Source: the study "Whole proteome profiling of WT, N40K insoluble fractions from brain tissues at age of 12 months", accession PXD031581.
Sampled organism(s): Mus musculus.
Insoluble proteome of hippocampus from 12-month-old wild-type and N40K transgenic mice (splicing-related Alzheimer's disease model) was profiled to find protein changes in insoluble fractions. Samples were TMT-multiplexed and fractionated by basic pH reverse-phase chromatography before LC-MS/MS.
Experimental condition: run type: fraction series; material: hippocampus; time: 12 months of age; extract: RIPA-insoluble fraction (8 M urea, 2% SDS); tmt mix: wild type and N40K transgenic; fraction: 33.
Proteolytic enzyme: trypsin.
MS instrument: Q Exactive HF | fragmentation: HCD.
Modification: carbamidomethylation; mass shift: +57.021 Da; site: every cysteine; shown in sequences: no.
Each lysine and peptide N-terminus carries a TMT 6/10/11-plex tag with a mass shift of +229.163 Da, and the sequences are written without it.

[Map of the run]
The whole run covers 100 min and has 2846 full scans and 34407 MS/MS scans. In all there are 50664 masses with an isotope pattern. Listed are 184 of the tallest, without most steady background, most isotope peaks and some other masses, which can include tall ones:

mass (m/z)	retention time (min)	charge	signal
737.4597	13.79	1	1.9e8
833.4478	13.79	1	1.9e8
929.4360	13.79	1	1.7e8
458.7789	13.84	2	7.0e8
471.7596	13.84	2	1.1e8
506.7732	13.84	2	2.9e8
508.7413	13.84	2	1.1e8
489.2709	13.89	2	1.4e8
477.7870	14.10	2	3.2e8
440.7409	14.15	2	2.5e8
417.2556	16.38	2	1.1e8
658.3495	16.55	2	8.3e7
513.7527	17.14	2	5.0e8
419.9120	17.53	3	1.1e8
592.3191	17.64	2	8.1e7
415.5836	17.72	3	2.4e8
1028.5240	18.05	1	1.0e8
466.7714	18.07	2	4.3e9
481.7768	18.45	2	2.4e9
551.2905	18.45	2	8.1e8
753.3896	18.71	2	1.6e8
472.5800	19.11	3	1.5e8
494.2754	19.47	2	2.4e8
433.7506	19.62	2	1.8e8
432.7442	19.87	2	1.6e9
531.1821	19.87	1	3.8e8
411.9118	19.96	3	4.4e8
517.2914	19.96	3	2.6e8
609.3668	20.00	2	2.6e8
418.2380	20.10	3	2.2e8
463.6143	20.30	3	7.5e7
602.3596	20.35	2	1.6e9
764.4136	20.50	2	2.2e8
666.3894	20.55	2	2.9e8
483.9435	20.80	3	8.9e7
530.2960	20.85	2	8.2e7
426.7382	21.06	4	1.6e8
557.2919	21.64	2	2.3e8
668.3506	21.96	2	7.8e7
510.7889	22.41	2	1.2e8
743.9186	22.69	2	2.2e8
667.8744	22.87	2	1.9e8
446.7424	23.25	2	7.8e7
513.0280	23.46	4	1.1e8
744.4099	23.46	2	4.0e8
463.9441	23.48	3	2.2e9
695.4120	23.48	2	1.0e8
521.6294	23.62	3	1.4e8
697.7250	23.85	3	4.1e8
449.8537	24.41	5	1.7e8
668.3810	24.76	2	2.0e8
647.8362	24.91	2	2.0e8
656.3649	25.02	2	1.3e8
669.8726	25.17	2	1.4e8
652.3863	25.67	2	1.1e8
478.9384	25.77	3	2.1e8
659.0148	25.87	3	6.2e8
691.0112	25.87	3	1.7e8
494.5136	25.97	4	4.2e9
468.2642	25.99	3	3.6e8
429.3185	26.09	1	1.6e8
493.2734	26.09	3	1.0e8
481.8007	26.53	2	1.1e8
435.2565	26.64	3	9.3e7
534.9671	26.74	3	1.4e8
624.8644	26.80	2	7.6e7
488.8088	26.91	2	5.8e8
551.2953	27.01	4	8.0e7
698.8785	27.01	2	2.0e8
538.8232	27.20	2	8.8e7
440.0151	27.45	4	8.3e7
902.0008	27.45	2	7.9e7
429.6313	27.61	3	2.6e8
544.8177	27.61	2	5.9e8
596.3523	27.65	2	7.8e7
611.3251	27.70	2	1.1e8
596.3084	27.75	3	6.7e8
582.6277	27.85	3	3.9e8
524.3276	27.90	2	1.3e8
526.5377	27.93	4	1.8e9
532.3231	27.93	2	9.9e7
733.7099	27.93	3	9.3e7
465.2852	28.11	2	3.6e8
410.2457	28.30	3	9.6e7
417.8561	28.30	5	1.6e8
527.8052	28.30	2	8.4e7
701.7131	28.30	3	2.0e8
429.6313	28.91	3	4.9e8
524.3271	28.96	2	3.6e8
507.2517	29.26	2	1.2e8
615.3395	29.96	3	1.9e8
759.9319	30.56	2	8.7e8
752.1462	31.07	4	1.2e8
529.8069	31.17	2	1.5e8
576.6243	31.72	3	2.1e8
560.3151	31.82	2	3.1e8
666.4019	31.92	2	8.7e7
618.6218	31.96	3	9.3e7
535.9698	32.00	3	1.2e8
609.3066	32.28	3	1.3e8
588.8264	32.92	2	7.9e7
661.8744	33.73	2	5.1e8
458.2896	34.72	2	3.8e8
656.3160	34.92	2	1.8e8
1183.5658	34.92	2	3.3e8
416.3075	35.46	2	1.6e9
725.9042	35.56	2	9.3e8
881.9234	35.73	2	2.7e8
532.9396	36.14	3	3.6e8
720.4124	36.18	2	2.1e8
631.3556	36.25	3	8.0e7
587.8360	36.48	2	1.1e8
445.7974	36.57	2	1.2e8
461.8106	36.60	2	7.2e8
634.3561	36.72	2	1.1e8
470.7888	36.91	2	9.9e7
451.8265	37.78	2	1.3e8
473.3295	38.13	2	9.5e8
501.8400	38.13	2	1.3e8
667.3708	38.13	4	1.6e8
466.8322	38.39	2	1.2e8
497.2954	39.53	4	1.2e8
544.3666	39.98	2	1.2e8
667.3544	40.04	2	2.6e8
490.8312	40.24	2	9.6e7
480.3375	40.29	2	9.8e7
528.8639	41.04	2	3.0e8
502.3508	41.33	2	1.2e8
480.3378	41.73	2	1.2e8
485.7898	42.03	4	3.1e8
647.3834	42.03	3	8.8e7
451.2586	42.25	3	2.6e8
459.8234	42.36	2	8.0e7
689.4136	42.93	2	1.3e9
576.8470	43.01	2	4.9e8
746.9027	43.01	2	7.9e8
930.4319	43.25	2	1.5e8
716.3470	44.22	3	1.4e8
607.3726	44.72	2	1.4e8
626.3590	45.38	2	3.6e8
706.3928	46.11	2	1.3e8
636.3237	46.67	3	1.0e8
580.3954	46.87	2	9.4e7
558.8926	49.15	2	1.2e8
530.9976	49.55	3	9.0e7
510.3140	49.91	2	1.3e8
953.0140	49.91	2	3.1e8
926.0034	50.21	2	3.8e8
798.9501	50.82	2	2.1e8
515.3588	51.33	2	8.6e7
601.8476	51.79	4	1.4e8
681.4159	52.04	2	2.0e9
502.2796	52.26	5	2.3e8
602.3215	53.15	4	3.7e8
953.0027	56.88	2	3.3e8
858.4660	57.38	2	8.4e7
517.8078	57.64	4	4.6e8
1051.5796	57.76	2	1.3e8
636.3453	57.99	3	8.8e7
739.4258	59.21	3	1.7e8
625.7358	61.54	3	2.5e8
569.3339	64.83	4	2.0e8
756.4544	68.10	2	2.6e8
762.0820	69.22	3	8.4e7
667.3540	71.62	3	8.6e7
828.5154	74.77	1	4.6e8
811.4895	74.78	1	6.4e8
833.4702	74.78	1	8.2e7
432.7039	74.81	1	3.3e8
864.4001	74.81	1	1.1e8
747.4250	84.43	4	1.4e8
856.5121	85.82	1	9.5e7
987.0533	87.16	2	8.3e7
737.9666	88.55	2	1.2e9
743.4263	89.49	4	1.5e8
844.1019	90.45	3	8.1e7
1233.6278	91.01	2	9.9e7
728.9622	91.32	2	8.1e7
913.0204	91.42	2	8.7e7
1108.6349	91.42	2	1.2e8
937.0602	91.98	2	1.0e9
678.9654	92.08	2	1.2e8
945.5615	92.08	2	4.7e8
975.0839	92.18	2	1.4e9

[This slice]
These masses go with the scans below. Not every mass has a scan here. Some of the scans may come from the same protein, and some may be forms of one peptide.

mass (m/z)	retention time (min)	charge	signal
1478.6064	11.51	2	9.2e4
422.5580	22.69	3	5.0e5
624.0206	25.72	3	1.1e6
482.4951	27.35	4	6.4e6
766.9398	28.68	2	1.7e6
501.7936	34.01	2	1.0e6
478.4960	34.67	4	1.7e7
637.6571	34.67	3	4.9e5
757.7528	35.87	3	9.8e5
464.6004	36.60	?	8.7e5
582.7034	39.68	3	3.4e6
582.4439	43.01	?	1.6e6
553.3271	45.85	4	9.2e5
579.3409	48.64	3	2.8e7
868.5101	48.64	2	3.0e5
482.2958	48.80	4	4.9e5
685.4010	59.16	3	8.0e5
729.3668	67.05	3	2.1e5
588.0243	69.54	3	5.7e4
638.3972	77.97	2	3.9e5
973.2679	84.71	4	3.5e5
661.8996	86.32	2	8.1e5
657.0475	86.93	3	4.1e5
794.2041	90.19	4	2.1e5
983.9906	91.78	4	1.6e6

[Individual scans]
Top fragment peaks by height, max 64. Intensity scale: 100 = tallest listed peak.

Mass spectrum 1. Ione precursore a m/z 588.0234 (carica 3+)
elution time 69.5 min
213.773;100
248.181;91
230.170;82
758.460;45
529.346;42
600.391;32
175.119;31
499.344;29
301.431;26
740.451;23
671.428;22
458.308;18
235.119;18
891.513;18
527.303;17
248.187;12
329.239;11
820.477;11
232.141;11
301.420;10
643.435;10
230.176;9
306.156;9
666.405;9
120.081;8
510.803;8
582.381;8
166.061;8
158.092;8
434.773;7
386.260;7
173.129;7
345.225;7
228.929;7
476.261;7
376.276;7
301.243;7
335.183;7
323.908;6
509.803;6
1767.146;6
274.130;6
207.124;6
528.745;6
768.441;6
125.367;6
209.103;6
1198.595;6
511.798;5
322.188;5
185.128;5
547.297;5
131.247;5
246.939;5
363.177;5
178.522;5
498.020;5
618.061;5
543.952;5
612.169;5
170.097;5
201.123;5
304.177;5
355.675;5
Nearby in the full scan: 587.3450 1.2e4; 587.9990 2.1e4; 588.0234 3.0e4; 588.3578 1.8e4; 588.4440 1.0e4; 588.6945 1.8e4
Ions assigned:
158.092: y1-NH3
175.119: y1
230.170: tag ion
232.141: y2
301.243: a1
306.156: internal PHA
322.188: internal HAI
329.239: b1
345.225: y3
363.177: internal AGPH
386.260: b2
458.308: y4
499.344: b3
529.346: y5
582.381: b4-H2O
600.391: b4
643.435: a5
666.405: y6
671.428: b5
740.451: b6-H2O
758.460: b6
820.477: y8
891.513: y9
Putative IDs:
1) VGLTASLAGPHAILGR	0.99
Protein: Extracellular superoxide dismutase [Cu-Zn] (Sod3, O09164)

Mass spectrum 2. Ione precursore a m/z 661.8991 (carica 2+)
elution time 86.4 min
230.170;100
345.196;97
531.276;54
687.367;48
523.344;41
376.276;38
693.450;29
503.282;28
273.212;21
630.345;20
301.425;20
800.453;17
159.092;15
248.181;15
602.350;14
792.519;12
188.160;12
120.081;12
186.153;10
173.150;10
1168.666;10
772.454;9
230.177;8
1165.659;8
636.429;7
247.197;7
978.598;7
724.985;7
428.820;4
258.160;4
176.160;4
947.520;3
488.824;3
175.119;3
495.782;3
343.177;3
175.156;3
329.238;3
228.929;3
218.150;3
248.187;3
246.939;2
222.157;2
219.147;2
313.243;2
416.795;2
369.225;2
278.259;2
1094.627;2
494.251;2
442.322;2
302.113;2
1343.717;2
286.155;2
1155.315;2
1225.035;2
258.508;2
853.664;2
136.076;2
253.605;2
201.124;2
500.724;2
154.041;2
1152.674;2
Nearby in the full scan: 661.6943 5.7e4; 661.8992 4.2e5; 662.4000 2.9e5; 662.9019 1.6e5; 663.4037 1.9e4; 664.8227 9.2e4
Ions assigned:
120.081: imm(F)
159.092: imm(W)
230.170: tag ion
258.160: internal WV-CO
286.155: internal WV
343.177: internal WVG
345.196: b1
376.276: y1
503.282: a2
523.344: y2
531.276: b2
602.350: a3
630.345: b3
636.429: y3
687.367: b4
693.450: y4
772.454: a5
792.519: y5
800.453: b5
947.520: b6
978.598: y6
Putative IDs:
1) DWVGIFK	0.99
Protein: Tax1-binding protein 1 homolog (Tax1bp1, Q3UKC1)

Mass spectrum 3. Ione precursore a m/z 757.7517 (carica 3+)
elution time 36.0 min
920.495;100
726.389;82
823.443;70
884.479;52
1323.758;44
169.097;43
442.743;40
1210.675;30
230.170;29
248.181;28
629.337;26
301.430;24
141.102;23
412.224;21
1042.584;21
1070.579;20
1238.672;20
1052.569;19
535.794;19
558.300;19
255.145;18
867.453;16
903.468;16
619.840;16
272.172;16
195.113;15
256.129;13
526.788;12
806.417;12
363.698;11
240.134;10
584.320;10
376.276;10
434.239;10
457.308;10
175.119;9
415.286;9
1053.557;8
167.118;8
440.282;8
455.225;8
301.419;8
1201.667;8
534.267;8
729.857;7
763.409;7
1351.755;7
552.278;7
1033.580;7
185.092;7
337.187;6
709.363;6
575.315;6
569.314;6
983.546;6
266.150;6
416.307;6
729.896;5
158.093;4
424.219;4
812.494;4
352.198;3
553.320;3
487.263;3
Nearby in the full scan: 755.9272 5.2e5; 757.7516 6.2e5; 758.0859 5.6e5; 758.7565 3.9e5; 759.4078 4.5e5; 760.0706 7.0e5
Ions assigned:
141.102: internal PA-CO
158.093: y1-NH3
167.118: internal PP-CO
169.097: internal PA
175.119: y1
185.092: internal SP
195.113: internal PP
230.170: tag ion
240.134: internal PAA
255.145: y2-NH3
256.129: internal SPA
266.150: internal PPA
272.172: y2
337.187: internal PPAA
363.698: y7^2+
412.224: y8^2+
424.219: internal PPAAS
434.239: internal PPPAA
440.282: b2-NH3
442.743: b7^2+
455.225: internal PAASQ
457.308: b2
487.263: y4
526.788: b9-H2O^2+
535.794: b9^2+
552.278: internal PPAASQ
558.300: y5
575.315: b10-H2O^2+
584.320: b10^2+
619.840: b11^2+
629.337: y6
709.363: y7-NH3
726.389: y7
806.417: y8-NH3
823.443: y8
867.453: b7-NH3
884.479: b7
903.468: y9-NH3
920.495: y9
983.546: b8
1033.580: y10
1042.584: a9
1052.569: b9-H2O
1053.557: b9-NH3
1070.579: b9
1201.667: y12
1210.675: a11
1238.672: b11
1323.758: a12
1351.755: b12
Putative IDs:
1) ARPAGSDVSPALPPPAASQPR	0.99
Protein: Serine/threonine-protein kinase 32C (Stk32c, Q8QZV4)

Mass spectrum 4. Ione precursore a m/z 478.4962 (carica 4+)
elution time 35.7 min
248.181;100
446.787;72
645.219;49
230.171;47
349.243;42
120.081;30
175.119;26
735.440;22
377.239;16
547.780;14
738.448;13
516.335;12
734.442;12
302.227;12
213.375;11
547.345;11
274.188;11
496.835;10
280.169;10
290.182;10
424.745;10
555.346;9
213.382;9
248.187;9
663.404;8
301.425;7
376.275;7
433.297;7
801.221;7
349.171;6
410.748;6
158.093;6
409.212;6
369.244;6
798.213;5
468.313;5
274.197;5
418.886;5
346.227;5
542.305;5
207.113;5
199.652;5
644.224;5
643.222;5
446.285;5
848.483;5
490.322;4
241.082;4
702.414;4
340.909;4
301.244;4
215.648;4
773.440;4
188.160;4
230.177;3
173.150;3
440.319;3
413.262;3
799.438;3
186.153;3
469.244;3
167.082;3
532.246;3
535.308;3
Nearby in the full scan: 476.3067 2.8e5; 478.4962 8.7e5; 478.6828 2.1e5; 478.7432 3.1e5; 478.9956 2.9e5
Ions assigned:
120.081: imm(F)
158.093: y1-NH3
175.119: y1
215.648: y3^2+
230.171: tag ion
274.188: y2
280.169: y4^2+
409.212: y6^2+
413.262: y3-NH3
424.745: b5^2+
468.313: b2-NH3
532.246: y8^2+
542.305: y4-NH3
547.780: b7^2+
555.346: b3-NH3
702.414: b4-NH3
848.483: b5
Putative IDs:
1) RVSFEMDEEERVR	0.99
Protein: MICOS complex subunit Mic25 (Chchd6, Q91VN4)

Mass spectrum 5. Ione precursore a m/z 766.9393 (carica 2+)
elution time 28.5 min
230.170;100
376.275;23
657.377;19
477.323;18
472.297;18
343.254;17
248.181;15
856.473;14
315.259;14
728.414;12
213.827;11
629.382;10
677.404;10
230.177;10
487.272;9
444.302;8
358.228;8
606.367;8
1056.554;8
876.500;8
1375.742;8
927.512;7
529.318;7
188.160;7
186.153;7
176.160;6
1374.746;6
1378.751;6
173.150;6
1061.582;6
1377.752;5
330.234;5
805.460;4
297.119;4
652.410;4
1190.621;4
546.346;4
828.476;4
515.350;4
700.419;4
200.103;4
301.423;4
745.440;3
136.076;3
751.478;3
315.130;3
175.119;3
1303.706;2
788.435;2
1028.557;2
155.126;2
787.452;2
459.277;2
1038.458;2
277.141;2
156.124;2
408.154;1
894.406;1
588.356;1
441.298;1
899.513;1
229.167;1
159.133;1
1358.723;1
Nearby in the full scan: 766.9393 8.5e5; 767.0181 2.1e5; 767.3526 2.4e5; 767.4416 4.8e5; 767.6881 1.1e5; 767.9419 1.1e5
Ions assigned:
200.103: internal QA
230.170: tag ion
297.119: internal EGQ-H2O
315.130: internal EGQ
315.259: a1
343.254: b1
376.275: y1
444.302: a2
472.297: b2
477.323: y2
529.318: b3
588.356: y3-H2O
606.367: y3
629.382: a4
657.377: b4
677.404: y4
700.419: a5
728.414: b5
787.452: y5-H2O
788.435: y5-NH3
805.460: y5
828.476: a6
856.473: b6
876.500: y6
899.513: a7
927.512: b7
1028.557: a8
1056.554: b8
1061.582: y8
1190.621: y9
Putative IDs:
1) LEGQAQAETK	0.99
Protein: Pescadillo homolog (Pes1, Q9EQ61)

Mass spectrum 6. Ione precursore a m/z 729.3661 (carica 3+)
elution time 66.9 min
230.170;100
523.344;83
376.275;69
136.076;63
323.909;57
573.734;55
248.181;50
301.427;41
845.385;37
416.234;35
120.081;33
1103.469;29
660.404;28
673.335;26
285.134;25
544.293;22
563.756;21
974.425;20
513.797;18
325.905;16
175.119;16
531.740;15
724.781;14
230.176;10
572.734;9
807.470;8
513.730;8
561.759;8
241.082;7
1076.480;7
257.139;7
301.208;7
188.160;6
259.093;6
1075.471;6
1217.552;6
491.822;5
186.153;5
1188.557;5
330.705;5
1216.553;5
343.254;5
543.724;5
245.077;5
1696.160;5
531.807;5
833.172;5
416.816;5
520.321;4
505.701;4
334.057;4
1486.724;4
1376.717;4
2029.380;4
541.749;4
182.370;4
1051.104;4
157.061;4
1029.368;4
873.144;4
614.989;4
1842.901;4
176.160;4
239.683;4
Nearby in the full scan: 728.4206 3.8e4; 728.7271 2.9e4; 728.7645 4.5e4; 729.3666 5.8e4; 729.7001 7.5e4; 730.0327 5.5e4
Ions assigned:
120.081: imm(F)
136.076: imm(Y)
230.170: tag ion
241.082: internal EE-H2O
245.077: internal DE
257.139: internal FH-CO
259.093: internal EE
285.134: internal FH
301.208: b1
330.705: y3^2+
376.275: y1
416.234: b2
523.344: y2
544.293: b3
660.404: y3
673.335: b4
807.470: y4
845.385: b6
974.425: b7
1075.471: a8
1076.480: a8 M+1
1103.469: b8
1188.557: a9
1216.553: b9
1217.552: b9 M+1
Putative IDs:
1) ADQEGDEELYFHFK	0.99
Protein: Ephrin type-A receptor 7 (Epha7, Q61772)

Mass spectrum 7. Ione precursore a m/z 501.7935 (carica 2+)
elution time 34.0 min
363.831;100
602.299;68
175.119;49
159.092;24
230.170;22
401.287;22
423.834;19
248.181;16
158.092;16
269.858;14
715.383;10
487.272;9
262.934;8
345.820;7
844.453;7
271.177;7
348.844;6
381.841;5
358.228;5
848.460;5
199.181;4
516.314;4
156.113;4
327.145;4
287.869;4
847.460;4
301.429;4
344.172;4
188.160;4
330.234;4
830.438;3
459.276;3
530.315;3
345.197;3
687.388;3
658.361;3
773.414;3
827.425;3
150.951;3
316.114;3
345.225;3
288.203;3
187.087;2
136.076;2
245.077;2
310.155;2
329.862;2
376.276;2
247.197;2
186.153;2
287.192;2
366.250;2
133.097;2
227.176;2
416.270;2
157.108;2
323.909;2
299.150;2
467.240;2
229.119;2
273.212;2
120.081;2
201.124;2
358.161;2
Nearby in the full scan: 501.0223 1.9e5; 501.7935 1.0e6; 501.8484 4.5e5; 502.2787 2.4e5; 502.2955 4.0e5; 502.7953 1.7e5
Ions assigned:
157.108: y1-H2O
158.092: y1-NH3
175.119: y1
230.170: tag ion
271.177: y2-NH3
287.192: b1
288.203: y2
316.114: internal AED
330.234: a2
358.161: internal EDL
358.228: b2
401.287: y3
459.276: a3
487.272: b3
516.314: y4
602.299: b4
687.388: a5
715.383: b5
Putative IDs:
1) GAEDLLR	0.99
Protein: Sorting nexin-15 (Snx15, Q91WE1)

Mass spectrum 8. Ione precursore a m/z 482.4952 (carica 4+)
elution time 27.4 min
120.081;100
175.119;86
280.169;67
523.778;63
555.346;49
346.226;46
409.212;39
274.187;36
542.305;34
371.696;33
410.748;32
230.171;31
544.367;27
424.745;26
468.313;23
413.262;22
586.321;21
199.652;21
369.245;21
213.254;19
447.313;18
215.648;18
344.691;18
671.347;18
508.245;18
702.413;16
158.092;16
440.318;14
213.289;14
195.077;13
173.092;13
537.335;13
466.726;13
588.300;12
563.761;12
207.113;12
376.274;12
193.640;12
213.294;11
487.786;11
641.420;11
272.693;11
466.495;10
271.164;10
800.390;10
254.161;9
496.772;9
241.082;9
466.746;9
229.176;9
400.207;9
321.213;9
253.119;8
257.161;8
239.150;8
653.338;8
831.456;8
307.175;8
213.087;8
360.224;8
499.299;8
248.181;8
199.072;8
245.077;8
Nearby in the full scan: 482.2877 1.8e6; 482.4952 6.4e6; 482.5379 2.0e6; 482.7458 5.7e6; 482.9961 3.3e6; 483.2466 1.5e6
Compared with scan 4, this peptide measures about 16.00 Da heavier. Recurring here: scan 4's b5^2+, y1, y2, y3^2+, y4^2+ and y6^2+.
Ions assigned:
120.081: imm(F)
158.092: y1-NH3
175.119: y1
193.640: b1^2+
215.648: y3^2+
230.171: tag ion
245.077: internal DE
257.161: y2-NH3
271.164: y4-H2O^2+
274.187: y2
280.169: y4^2+
344.691: y5^2+
360.224: b4^2+
400.207: y6-H2O^2+
409.212: y6^2+
413.262: y3-NH3
424.745: b5^2+
466.495: p-CH4SO^4+
466.726: y7^2+
466.746: p-CH4SO^4+ M+1
468.313: b2-NH3
542.305: y4-NH3
555.346: b3-NH3
671.347: y5-NH3
702.413: b4-NH3
800.390: y6-NH3
831.456: b5-NH3
Putative IDs:
1) RVSFEM[Oxidation]DEEERVR	0.99
Protein: MICOS complex subunit Mic25 (Chchd6, Q91VN4)

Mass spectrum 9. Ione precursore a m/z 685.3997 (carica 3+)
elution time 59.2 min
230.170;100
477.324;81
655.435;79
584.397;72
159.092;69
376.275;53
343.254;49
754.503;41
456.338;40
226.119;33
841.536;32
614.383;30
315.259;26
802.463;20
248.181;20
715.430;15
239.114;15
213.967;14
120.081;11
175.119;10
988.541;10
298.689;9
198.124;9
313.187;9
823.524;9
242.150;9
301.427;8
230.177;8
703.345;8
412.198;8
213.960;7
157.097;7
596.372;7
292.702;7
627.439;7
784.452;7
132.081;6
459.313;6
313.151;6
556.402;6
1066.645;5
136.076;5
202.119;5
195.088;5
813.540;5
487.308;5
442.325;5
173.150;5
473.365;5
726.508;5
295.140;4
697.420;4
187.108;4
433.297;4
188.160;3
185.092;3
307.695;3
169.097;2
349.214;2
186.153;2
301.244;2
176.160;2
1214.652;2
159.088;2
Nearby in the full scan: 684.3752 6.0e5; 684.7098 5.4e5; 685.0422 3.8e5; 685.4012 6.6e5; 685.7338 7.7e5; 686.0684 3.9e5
Ions assigned:
157.097: internal SP-CO
159.092: imm(W)
169.097: internal VS-H2O
185.092: internal SP
187.108: internal VS
198.124: internal PQ-CO
226.119: internal PQ
230.170: tag ion
239.114: internal TH
242.150: internal IQ
295.140: internal SPQ-H2O
298.689: y3-H2O^2+
307.695: y3^2+
313.151: internal SPQ
313.187: internal IQA
315.259: a1
343.254: b1
349.214: y4-H2O^2+
376.275: y1
412.198: internal PQW
456.338: b2
459.313: y2-H2O
477.324: y2
556.402: a3
584.397: b3
596.372: y3-H2O
614.383: y3
627.439: a4
655.435: b4
697.420: y4-H2O
715.430: y4
726.508: a5
754.503: b5
784.452: y5-H2O
802.463: y5
813.540: a6
823.524: b6-H2O
841.536: b6
988.541: y6
1066.645: b8
Putative IDs:
1) IIQAVSPQWSTHTK	0.99
Protein: Somatomedin-B and thrombospondin type-1 domain-containing protein (Sbspon, Q3UPR9)

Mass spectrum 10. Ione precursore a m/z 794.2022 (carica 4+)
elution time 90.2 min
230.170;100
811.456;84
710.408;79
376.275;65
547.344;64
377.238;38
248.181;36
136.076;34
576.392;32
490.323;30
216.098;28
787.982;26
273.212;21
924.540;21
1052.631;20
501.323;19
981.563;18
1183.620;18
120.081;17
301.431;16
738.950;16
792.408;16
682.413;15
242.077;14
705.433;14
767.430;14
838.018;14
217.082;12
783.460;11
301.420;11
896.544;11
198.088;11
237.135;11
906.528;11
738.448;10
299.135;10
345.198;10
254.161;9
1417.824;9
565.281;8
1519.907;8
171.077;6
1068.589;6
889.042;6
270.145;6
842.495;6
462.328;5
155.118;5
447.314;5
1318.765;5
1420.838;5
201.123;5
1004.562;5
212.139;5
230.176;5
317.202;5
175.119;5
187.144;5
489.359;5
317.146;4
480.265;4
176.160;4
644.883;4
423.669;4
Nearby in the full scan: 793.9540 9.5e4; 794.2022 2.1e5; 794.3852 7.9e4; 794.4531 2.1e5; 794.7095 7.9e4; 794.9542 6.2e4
Ions assigned:
120.081: imm(F)
136.076: imm(Y)
198.088: internal TN-H2O
201.123: internal TV
216.098: internal TN
217.082: internal DT
230.170: tag ion
254.161: internal PR
299.135: internal TNT-H2O
317.146: internal TNT
376.275: y1
377.238: b1
462.328: a2
489.359: y2
490.323: b2
547.344: b3
576.392: y3
644.883: y9-NH3^2+
682.413: a4
705.433: y4
710.408: b4
738.448: y11^2+
738.950: y11^2+ M+1
783.460: a5
787.982: y12^2+
811.456: b5
842.495: y5
896.544: a6
906.528: b6-H2O
924.540: b6
981.563: b7
1052.631: y7
1068.589: b8
1183.620: b9
Putative IDs:
1) FIGYTLGSDTNTVVGLPRPIHESIK as its M+1 isotope	0.95
Protein: Striatin-interacting protein 1 (Strip1, Q8C079)

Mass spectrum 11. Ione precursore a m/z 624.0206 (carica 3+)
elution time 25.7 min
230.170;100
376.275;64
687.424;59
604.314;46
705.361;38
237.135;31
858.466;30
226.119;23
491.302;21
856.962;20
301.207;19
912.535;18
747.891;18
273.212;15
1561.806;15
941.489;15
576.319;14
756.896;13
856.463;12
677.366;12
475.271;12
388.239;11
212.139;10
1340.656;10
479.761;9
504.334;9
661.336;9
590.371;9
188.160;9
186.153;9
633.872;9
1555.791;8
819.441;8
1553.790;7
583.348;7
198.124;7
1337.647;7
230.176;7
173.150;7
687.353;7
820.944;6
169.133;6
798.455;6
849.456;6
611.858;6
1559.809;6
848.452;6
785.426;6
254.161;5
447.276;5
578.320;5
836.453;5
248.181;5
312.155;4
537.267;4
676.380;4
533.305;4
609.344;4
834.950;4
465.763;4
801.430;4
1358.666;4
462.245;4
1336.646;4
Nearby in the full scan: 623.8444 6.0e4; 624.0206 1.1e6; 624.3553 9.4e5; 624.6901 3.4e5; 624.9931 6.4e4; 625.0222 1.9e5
Ions assigned:
198.124: internal PQ-CO
226.119: internal PQ
230.170: tag ion
254.161: internal PR
273.212: a1
301.207: b1
312.155: internal PVD
376.275: y1
388.239: b2
447.276: a3
475.271: b3
479.761: b7^2+
491.302: y2
537.267: internal PQPVD
576.319: a4
583.348: y8^2+
590.371: y3
604.314: b4
633.872: y9^2+
677.366: a5
687.353: b5-H2O
687.424: y4
705.361: b5
747.891: b12^2+
785.426: y12^2+
798.455: y5-NH3
912.535: y6
941.489: b7-NH3
Putative IDs:
1) ASSETPRPQPVDK	0.99
Protein: RING finger protein 214 (Rnf214, Q8BFU3)

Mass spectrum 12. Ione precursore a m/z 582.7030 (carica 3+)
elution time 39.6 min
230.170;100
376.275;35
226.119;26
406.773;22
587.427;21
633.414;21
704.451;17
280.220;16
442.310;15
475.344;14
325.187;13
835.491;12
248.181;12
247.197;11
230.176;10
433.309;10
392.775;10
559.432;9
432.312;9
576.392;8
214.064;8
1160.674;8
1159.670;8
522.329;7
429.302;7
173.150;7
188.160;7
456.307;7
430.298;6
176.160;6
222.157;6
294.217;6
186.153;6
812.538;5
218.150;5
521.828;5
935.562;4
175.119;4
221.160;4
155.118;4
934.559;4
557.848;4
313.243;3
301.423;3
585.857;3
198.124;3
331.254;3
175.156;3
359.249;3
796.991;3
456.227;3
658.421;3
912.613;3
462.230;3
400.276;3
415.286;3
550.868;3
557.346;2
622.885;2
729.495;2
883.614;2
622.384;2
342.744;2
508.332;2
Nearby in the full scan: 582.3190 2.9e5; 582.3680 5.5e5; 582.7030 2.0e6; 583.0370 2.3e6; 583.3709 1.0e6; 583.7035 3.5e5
Ions assigned:
230.170: tag ion
294.217: b1^2+
325.187: internal PQV
342.744: b2^2+
359.249: y1-NH3
376.275: y1
406.773: b3^2+
456.227: internal PQVM
456.307: b4^2+
475.344: y2
521.828: b5^2+
557.346: b6^2+
559.432: a1
576.392: y3
585.857: b7^2+
587.427: b1
633.414: y4
704.451: y5
812.538: b3
835.491: y6
934.559: y7
935.562: y7 M+1
1159.670: y9
1160.674: y9 M+1
Putative IDs:
1) KPQVMAGTVK	0.99
Protein: Pescadillo homolog (Pes1, Q9EQ61)

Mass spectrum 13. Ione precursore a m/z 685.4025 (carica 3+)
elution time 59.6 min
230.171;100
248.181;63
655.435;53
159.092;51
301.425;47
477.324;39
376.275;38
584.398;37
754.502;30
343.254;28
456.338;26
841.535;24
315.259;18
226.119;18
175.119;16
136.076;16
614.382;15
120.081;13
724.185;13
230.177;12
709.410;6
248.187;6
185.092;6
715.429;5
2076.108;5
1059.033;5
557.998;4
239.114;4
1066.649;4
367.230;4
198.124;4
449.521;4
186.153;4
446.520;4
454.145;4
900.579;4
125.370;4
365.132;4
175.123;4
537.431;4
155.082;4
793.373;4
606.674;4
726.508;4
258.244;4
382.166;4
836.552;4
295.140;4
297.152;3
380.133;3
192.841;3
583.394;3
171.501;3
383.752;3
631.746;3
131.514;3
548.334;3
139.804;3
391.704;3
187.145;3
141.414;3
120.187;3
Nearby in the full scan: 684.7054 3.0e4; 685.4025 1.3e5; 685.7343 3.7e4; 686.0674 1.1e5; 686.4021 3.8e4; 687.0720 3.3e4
The same precursor as scan 9 and at about the same time. Shared peaks include that scan's b4, b5, b6, b8, y1, y2, y3 and y4.
Ions assigned:
159.092: imm(W)
185.092: internal SP
198.124: internal PQ-CO
226.119: internal PQ
230.171: tag ion
239.114: internal TH
315.259: a1
343.254: b1
376.275: y1
456.338: b2
477.324: y2
584.398: b3
614.382: y3
655.435: b4
715.429: y4
726.508: a5
754.502: b5
841.535: b6
1066.649: b8
Putative IDs:
1) IIQAVSPQWSTHTK	0.99
Protein: Somatomedin-B and thrombospondin type-1 domain-containing protein (Sbspon, Q3UPR9)

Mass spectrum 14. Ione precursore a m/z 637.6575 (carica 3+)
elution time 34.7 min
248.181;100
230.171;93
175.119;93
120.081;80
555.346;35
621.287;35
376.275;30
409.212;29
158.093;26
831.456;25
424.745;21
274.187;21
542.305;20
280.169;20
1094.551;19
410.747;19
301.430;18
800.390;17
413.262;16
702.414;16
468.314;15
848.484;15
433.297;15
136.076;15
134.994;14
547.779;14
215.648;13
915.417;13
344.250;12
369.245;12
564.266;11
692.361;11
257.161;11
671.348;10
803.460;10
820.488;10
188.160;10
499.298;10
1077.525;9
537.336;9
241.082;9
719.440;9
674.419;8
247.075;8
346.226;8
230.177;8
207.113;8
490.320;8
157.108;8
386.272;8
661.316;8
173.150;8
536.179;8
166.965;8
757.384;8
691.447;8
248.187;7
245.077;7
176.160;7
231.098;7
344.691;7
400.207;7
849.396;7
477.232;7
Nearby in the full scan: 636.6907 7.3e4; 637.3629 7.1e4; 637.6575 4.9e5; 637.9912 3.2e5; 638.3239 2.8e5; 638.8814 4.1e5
Same neutral mass as scan 4, at another charge. Recurring here: scan 4's b5, b5^2+, b7^2+, y1, y2, y3^2+, y4^2+ and y6^2+.
Ions assigned:
120.081: imm(F)
157.108: y1-H2O
158.093: y1-NH3
175.119: y1
215.648: y3^2+
230.171: tag ion
245.077: internal DE
247.075: internal MD
257.161: y2-NH3
274.187: y2
280.169: y4^2+
344.691: y5^2+
386.272: b1
400.207: y6-H2O^2+
409.212: y6^2+
413.262: y3-NH3
424.745: b5^2+
468.314: b2-NH3
542.305: y4-NH3
547.779: b7^2+
555.346: b3-NH3
671.348: y5-NH3
691.447: a4
702.414: b4-NH3
719.440: b4
800.390: y6-NH3
820.488: a5
831.456: b5-NH3
848.484: b5
915.417: y7-NH3
1077.525: b7-NH3
1094.551: b7
Putative IDs:
1) RVSFEMDEEERVR	0.99
Protein: MICOS complex subunit Mic25 (Chchd6, Q91VN4)

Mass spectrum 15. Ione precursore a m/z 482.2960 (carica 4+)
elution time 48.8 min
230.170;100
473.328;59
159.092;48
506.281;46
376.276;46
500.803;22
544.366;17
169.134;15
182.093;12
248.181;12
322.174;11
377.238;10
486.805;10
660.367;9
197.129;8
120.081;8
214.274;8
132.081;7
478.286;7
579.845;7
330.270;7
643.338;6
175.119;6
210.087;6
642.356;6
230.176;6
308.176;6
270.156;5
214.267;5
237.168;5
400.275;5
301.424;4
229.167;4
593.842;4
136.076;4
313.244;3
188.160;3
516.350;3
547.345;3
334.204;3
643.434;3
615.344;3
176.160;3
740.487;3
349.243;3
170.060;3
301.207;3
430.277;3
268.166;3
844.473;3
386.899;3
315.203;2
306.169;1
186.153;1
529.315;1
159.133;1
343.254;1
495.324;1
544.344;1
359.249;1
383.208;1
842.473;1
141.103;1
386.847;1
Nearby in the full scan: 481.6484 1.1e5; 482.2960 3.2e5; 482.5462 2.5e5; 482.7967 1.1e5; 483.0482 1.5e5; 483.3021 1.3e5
Ions assigned:
120.081: imm(F)
159.092: imm(W)
169.134: internal PV-CO
197.129: internal PV
230.170: tag ion
237.168: y2^2+
268.166: internal PVA
322.174: b3^2+
334.204: b4^3+
349.243: a1
359.249: y1-NH3
376.276: y1
377.238: b1
383.208: internal WPV
473.328: y2
478.286: a2
495.324: internal HK
500.803: b4^2+
506.281: b2
516.350: internal KW-CO
544.344: internal KW
544.366: y3
593.842: b5^2+
615.344: a3
643.338: b3
643.434: y4
740.487: y5
Putative IDs:
1) FEHKWPVAPK	0.99
Protein: Leucine-rich repeat-containing protein 7 (Lrrc7, Q80TE7)

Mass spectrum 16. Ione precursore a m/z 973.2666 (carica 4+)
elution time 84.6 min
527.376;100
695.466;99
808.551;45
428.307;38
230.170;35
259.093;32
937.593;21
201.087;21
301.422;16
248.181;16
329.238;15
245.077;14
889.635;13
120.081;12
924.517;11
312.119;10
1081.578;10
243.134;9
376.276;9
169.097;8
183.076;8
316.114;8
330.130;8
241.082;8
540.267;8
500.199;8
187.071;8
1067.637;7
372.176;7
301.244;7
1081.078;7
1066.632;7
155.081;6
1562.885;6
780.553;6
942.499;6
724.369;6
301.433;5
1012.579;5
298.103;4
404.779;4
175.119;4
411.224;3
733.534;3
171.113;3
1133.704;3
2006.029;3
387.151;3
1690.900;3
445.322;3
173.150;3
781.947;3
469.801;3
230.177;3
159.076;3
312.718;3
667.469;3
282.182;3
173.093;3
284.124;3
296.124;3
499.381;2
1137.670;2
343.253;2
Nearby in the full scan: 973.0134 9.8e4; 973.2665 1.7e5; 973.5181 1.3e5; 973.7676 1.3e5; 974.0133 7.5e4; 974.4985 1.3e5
Ions assigned:
120.081: imm(F)
155.081: internal TA-H2O
159.076: internal AD-CO
169.097: internal PA
173.093: internal TA
183.076: internal EA-H2O
187.071: internal AD
201.087: internal EA
230.170: tag ion
241.082: internal EE-H2O
243.134: internal IE
245.077: internal DE
259.093: internal EE
282.182: internal PAI
298.103: internal EAD-H2O
301.244: a1
312.119: internal EEA-H2O
316.114: internal EAD
329.238: b1
330.130: internal EEA
372.176: internal IEE
376.276: y1
387.151: internal QEE
411.224: internal PAIE
428.307: b2
445.322: y3^2+
499.381: a3
500.199: internal PTDGE
527.376: b3
540.267: internal PAIEE
667.469: a5
695.466: b5
733.534: y2
780.553: a6
781.947: y9^2+
808.551: b6
889.635: y3
924.517: y12^2+
937.593: b7
1066.632: b8
1067.637: b8 M+1
1081.078: y15^2+
1081.578: y15^2+ M+1
1133.704: y5
1137.670: b9
1562.885: y9
Putative IDs:
1) VVVPAIEEAEADEFPTDGEVTAQEEDRKK as its M+1 isotope	0.99
Protein: Pescadillo homolog (Pes1, Q9EQ61)

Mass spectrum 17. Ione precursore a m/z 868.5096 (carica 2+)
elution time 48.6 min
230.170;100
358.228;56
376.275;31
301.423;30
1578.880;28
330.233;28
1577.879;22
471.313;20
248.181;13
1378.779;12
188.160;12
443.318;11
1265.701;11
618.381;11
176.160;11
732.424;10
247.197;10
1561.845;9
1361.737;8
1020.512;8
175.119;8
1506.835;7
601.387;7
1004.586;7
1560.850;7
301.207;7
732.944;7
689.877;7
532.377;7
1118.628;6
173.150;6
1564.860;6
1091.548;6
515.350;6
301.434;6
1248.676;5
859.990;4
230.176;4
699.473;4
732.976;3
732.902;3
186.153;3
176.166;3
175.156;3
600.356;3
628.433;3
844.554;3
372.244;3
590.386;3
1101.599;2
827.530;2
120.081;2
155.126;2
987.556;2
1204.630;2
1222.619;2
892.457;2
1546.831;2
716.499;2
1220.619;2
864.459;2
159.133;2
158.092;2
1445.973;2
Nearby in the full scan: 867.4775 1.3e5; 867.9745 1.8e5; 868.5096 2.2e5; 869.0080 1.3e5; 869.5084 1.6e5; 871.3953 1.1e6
Ions assigned:
120.081: imm(F)
230.170: tag ion
330.233: a1
358.228: b1
376.275: y1
443.318: a2
471.313: b2
515.350: y2-NH3
532.377: y2
590.386: a3
618.381: b3
628.433: y3-NH3
699.473: y4-NH3
716.499: y4
732.424: b4
827.530: y5-NH3
844.554: y5
859.990: p-NH3^2+
864.459: a5
892.457: b5
987.556: y6-NH3
1004.586: y6
1020.512: b6
1091.548: b7
1101.599: y7-NH3
1118.628: y7
1204.630: b8
1248.676: y8-NH3
1265.701: y8
1378.779: y9
Putative IDs:
1) QLFNCQALRK	0.99
Protein: Leucine-rich repeat-containing protein 7 (Lrrc7, Q80TE7)

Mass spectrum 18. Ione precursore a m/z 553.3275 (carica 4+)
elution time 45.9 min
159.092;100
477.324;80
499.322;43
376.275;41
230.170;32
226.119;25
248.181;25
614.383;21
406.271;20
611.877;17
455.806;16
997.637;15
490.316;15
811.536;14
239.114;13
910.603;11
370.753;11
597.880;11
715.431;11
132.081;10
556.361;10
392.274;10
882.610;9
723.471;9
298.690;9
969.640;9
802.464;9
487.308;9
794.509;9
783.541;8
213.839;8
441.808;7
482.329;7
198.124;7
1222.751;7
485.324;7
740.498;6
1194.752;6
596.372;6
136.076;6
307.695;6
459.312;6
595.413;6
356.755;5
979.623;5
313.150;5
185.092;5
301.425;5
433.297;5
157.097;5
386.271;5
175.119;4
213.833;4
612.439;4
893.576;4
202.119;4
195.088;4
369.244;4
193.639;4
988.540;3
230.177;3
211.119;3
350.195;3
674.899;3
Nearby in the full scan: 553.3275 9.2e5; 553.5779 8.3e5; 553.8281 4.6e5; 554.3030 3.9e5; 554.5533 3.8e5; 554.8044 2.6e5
Against scan 13, this peptide measures about 156.10 Da heavier. The peaks in common include that scan's y1, y2, y3 and y4. Shifted by that mass: that scan's b2 to 612.439 (b3 here), b3 to 740.498 (b4 here), b4 to 811.536 (b5 here), b5 to 910.603 (b6 here), b6 to 997.637 (b7 here).
Ions assigned:
157.097: internal SP-CO
159.092: imm(W)
185.092: internal SP
193.639: b1^2+
198.124: internal PQ-CO
211.119: internal TH-CO
226.119: internal PQ
230.170: tag ion
239.114: internal TH
298.690: y3-H2O^2+
307.695: y3^2+
313.150: internal SPQ
370.753: b4^2+
376.275: y1
386.271: b1
406.271: b5^2+
455.806: b6^2+
459.312: y2-H2O
477.324: y2
482.329: b2-NH3
490.316: b7-H2O^2+
499.322: b7^2+
595.413: b3-NH3
596.372: y3-H2O
611.877: b9^2+
612.439: b3
614.383: y3
715.431: y4
723.471: b4-NH3
740.498: b4
783.541: a5
794.509: b5-NH3
802.464: y5
811.536: b5
882.610: a6
893.576: b6-NH3
910.603: b6
969.640: a7
979.623: b7-H2O
988.540: y6
997.637: b7
1194.752: a9
1222.751: b9
Putative IDs:
1) RIIQAVSPQWSTHTK	0.99
Protein: Somatomedin-B and thrombospondin type-1 domain-containing protein (Sbspon, Q3UPR9)

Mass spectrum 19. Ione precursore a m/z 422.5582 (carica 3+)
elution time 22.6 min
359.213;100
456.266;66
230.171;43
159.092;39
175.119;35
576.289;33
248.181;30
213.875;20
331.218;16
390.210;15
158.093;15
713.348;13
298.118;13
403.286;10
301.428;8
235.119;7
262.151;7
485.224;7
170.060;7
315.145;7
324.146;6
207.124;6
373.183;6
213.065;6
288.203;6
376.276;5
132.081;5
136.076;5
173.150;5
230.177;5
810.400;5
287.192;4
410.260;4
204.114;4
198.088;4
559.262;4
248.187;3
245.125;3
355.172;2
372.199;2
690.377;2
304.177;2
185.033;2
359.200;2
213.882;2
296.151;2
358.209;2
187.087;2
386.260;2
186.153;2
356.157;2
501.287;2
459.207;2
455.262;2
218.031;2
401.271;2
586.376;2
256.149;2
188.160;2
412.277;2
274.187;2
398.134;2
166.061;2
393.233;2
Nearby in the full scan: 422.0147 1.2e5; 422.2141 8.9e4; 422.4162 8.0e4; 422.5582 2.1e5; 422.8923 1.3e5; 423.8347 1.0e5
Ions assigned:
158.093: y1-NH3
159.092: imm(W)
175.119: y1
207.124: internal PH-CO
230.171: tag ion
235.119: internal PH
245.125: y2-NH3
262.151: y2
296.151: internal HW-CO
315.145: internal WQ
324.146: internal HW
331.218: a1
359.213: b1
372.199: y3-H2O
373.183: y3-NH3
390.210: y3
456.266: b2
559.262: y4-NH3
576.289: y4
690.377: b4
713.348: y5
810.400: y6
Putative IDs:
1) EPPHWQSR	0.99
Protein: Proline-rich coiled-coil 2B (Prrc2b, F8WHT3)

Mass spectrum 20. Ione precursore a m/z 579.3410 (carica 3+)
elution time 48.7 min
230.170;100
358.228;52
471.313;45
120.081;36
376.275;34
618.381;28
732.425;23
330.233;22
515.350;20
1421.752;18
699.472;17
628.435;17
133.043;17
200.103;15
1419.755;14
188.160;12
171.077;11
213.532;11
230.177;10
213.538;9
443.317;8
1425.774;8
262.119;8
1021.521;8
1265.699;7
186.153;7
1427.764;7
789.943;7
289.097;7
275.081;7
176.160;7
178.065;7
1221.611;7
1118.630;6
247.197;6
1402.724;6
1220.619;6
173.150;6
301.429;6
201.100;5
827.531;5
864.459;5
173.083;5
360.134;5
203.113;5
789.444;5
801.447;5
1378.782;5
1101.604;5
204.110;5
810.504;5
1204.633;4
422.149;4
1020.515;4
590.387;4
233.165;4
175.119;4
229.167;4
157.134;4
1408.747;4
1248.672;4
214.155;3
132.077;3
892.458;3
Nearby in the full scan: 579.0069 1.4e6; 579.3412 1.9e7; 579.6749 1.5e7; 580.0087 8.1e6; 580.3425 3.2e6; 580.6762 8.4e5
The same neutral mass as scan 17, at another charge and at about the same time. The peaks in common include scan 17's b4, b5, b6, b8, y1, y7, y8 and y9.
Ions assigned:
120.081: imm(F)
133.043: imm(C(cam))
200.103: internal QA
230.170: tag ion
262.119: internal FN
275.081: internal NC
289.097: internal CQ
330.233: a1
358.228: b1
360.134: internal CQA
376.275: y1
422.149: internal FNC
443.317: a2
471.313: b2
515.350: y2-NH3
590.387: a3
618.381: b3
628.435: y3-NH3
699.472: y4-NH3
732.425: b4
827.531: y5-NH3
864.459: a5
892.458: b5
1020.515: b6
1101.604: y7-NH3
1118.630: y7
1204.633: b8
1248.672: y8-NH3
1265.699: y8
1378.782: y9
Putative IDs:
1) QLFNCQALRK	0.99
Protein: Leucine-rich repeat-containing protein 7 (Lrrc7, Q80TE7)

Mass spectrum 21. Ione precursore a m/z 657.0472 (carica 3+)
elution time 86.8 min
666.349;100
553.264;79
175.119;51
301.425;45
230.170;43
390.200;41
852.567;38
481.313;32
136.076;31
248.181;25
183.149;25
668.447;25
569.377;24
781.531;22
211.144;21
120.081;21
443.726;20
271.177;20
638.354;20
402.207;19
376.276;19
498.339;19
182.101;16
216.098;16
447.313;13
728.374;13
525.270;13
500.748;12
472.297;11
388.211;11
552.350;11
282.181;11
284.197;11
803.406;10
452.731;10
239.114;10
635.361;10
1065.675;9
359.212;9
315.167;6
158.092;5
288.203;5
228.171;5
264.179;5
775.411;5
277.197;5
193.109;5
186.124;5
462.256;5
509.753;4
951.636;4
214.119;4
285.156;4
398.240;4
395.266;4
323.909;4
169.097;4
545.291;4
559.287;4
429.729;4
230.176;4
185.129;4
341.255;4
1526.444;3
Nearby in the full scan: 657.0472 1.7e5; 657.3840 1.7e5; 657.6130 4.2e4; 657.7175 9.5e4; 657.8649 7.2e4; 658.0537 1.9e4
Ions assigned:
136.076: imm(Y)
158.092: y1-NH3
169.097: internal AP
175.119: y1
183.149: internal PL-CO
185.129: internal AL
186.124: internal NV-CO
211.144: internal PL
214.119: internal NV
216.098: internal TN
230.170: tag ion
239.114: internal HT
271.177: y2-NH3
282.181: internal APL
284.197: internal VAL
285.156: internal NVA
288.203: y2
315.167: internal TNV
390.200: b1
395.266: internal APLL
398.240: internal NVAL
402.207: b4^2+
443.726: b5-H2O^2+
452.731: b5^2+
481.313: y4-NH3
498.339: y4
500.748: b6-H2O^2+
509.753: b6^2+
525.270: a2
552.350: y5-NH3
553.264: b2
559.287: b7^2+
569.377: y5
638.354: a3
666.349: b3
668.447: y6
775.411: a4
781.531: y7
803.406: b4
852.567: y8
951.636: y9
1065.675: y10
Putative IDs:
1) CYLHTNVALVAPLLR	0.99
Protein: Vam6/Vps39-like protein (Vps39, Q8R5L3)

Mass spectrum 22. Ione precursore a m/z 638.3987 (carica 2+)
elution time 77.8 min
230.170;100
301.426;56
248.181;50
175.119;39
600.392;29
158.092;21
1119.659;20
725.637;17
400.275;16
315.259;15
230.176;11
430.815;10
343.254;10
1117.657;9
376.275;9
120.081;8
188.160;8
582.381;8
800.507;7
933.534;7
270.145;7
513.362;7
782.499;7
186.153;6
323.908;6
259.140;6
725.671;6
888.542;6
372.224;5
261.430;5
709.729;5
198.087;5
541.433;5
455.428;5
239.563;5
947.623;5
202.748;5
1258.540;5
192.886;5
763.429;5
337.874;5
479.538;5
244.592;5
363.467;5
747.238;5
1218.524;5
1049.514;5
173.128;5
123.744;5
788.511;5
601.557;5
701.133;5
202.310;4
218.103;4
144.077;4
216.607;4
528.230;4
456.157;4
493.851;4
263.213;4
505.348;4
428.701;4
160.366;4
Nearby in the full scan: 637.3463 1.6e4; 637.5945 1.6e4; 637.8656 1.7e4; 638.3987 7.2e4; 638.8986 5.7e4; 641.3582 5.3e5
Ions assigned:
158.092: y1-NH3
175.119: y1
230.170: tag ion
259.140: y2-NH3
315.259: a1
343.254: b1
372.224: y3-NH3
400.275: b2
513.362: b3
582.381: b4-H2O
600.392: b4
763.429: y7
782.499: b6-H2O
800.507: b6
933.534: y9
Putative IDs:
1) IGISLSSLTR	0.99
Protein: Protein phosphatase 1E (Ppm1e, Q80TL0)

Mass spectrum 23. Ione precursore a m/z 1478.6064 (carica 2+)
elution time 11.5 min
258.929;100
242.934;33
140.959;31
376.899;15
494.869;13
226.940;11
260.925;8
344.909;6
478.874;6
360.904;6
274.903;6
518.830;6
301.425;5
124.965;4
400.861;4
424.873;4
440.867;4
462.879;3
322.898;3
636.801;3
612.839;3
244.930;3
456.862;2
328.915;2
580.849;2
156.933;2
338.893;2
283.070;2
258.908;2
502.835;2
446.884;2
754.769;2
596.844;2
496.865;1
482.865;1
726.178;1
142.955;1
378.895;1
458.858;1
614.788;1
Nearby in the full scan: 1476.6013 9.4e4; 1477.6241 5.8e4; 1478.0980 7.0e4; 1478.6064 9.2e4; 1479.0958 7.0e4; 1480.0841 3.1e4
Ions assigned: none
Putative IDs: unidentified

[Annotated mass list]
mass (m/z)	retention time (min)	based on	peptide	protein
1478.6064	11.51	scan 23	unknown	-
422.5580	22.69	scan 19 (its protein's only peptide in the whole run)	EPPHWQSR	Prrc2b (rests on one peptide)
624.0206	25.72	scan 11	ASSETPRPQPVDK	Rnf214
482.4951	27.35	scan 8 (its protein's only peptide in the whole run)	RVSFEM[Oxidation]DEEERVR	Chchd6 (rests on one peptide)
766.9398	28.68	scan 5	LEGQAQAETK	Pes1
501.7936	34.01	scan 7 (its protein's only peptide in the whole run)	GAEDLLR	Snx15 (rests on one peptide)
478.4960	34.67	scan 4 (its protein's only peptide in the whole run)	RVSFEMDEEERVR	Chchd6 (rests on one peptide)
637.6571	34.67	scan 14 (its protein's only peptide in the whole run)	RVSFEMDEEERVR	Chchd6 (rests on one peptide)
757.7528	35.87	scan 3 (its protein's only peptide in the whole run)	ARPAGSDVSPALPPPAASQPR	Stk32c (rests on one peptide)
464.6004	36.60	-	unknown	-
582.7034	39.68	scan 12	KPQVMAGTVK	Pes1
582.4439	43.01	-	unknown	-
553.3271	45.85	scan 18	RIIQAVSPQWSTHTK	Sbspon
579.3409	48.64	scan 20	QLFNCQALRK	Lrrc7
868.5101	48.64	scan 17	QLFNCQALRK	Lrrc7
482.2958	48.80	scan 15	FEHKWPVAPK	Lrrc7
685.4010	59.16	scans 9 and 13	IIQAVSPQWSTHTK	Sbspon
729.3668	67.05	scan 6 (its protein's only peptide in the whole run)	ADQEGDEELYFHFK	Epha7 (rests on one peptide)
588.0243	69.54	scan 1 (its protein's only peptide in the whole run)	VGLTASLAGPHAILGR	Sod3 (rests on one peptide)
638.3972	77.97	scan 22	IGISLSSLTR	Ppm1e
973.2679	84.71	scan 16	VVVPAIEEAEADEFPTDGEVTAQEEDRKK as its M+1 isotope	Pes1
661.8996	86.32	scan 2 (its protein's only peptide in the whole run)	DWVGIFK	Tax1bp1 (rests on one peptide)
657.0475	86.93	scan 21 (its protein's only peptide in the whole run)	CYLHTNVALVAPLLR	Vps39 (rests on one peptide)
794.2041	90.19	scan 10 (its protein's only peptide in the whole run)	FIGYTLGSDTNTVVGLPRPIHESIK as its M+1 isotope	Strip1 (rests on one peptide)
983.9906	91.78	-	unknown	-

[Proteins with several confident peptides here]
- Scans 5, 12 and 16: 3 peptides of Pescadillo homolog (Pes1, Q9EQ61). These scans cover residues 250-259, 286-314 and 504-513 of its 584 residues.
- Scans 9, 13 and 18: 2 peptides of Somatomedin-B and thrombospondin type-1 domain-containing protein (Sbspon, Q3UPR9). These scans cover residues 150-164 of its 264 residues.
- Scans 15, 17 and 20: 2 peptides of Leucine-rich repeat-containing protein 7 (Lrrc7, Q80TE7). These scans cover residues 64-73 and 613-622 of its 1490 residues.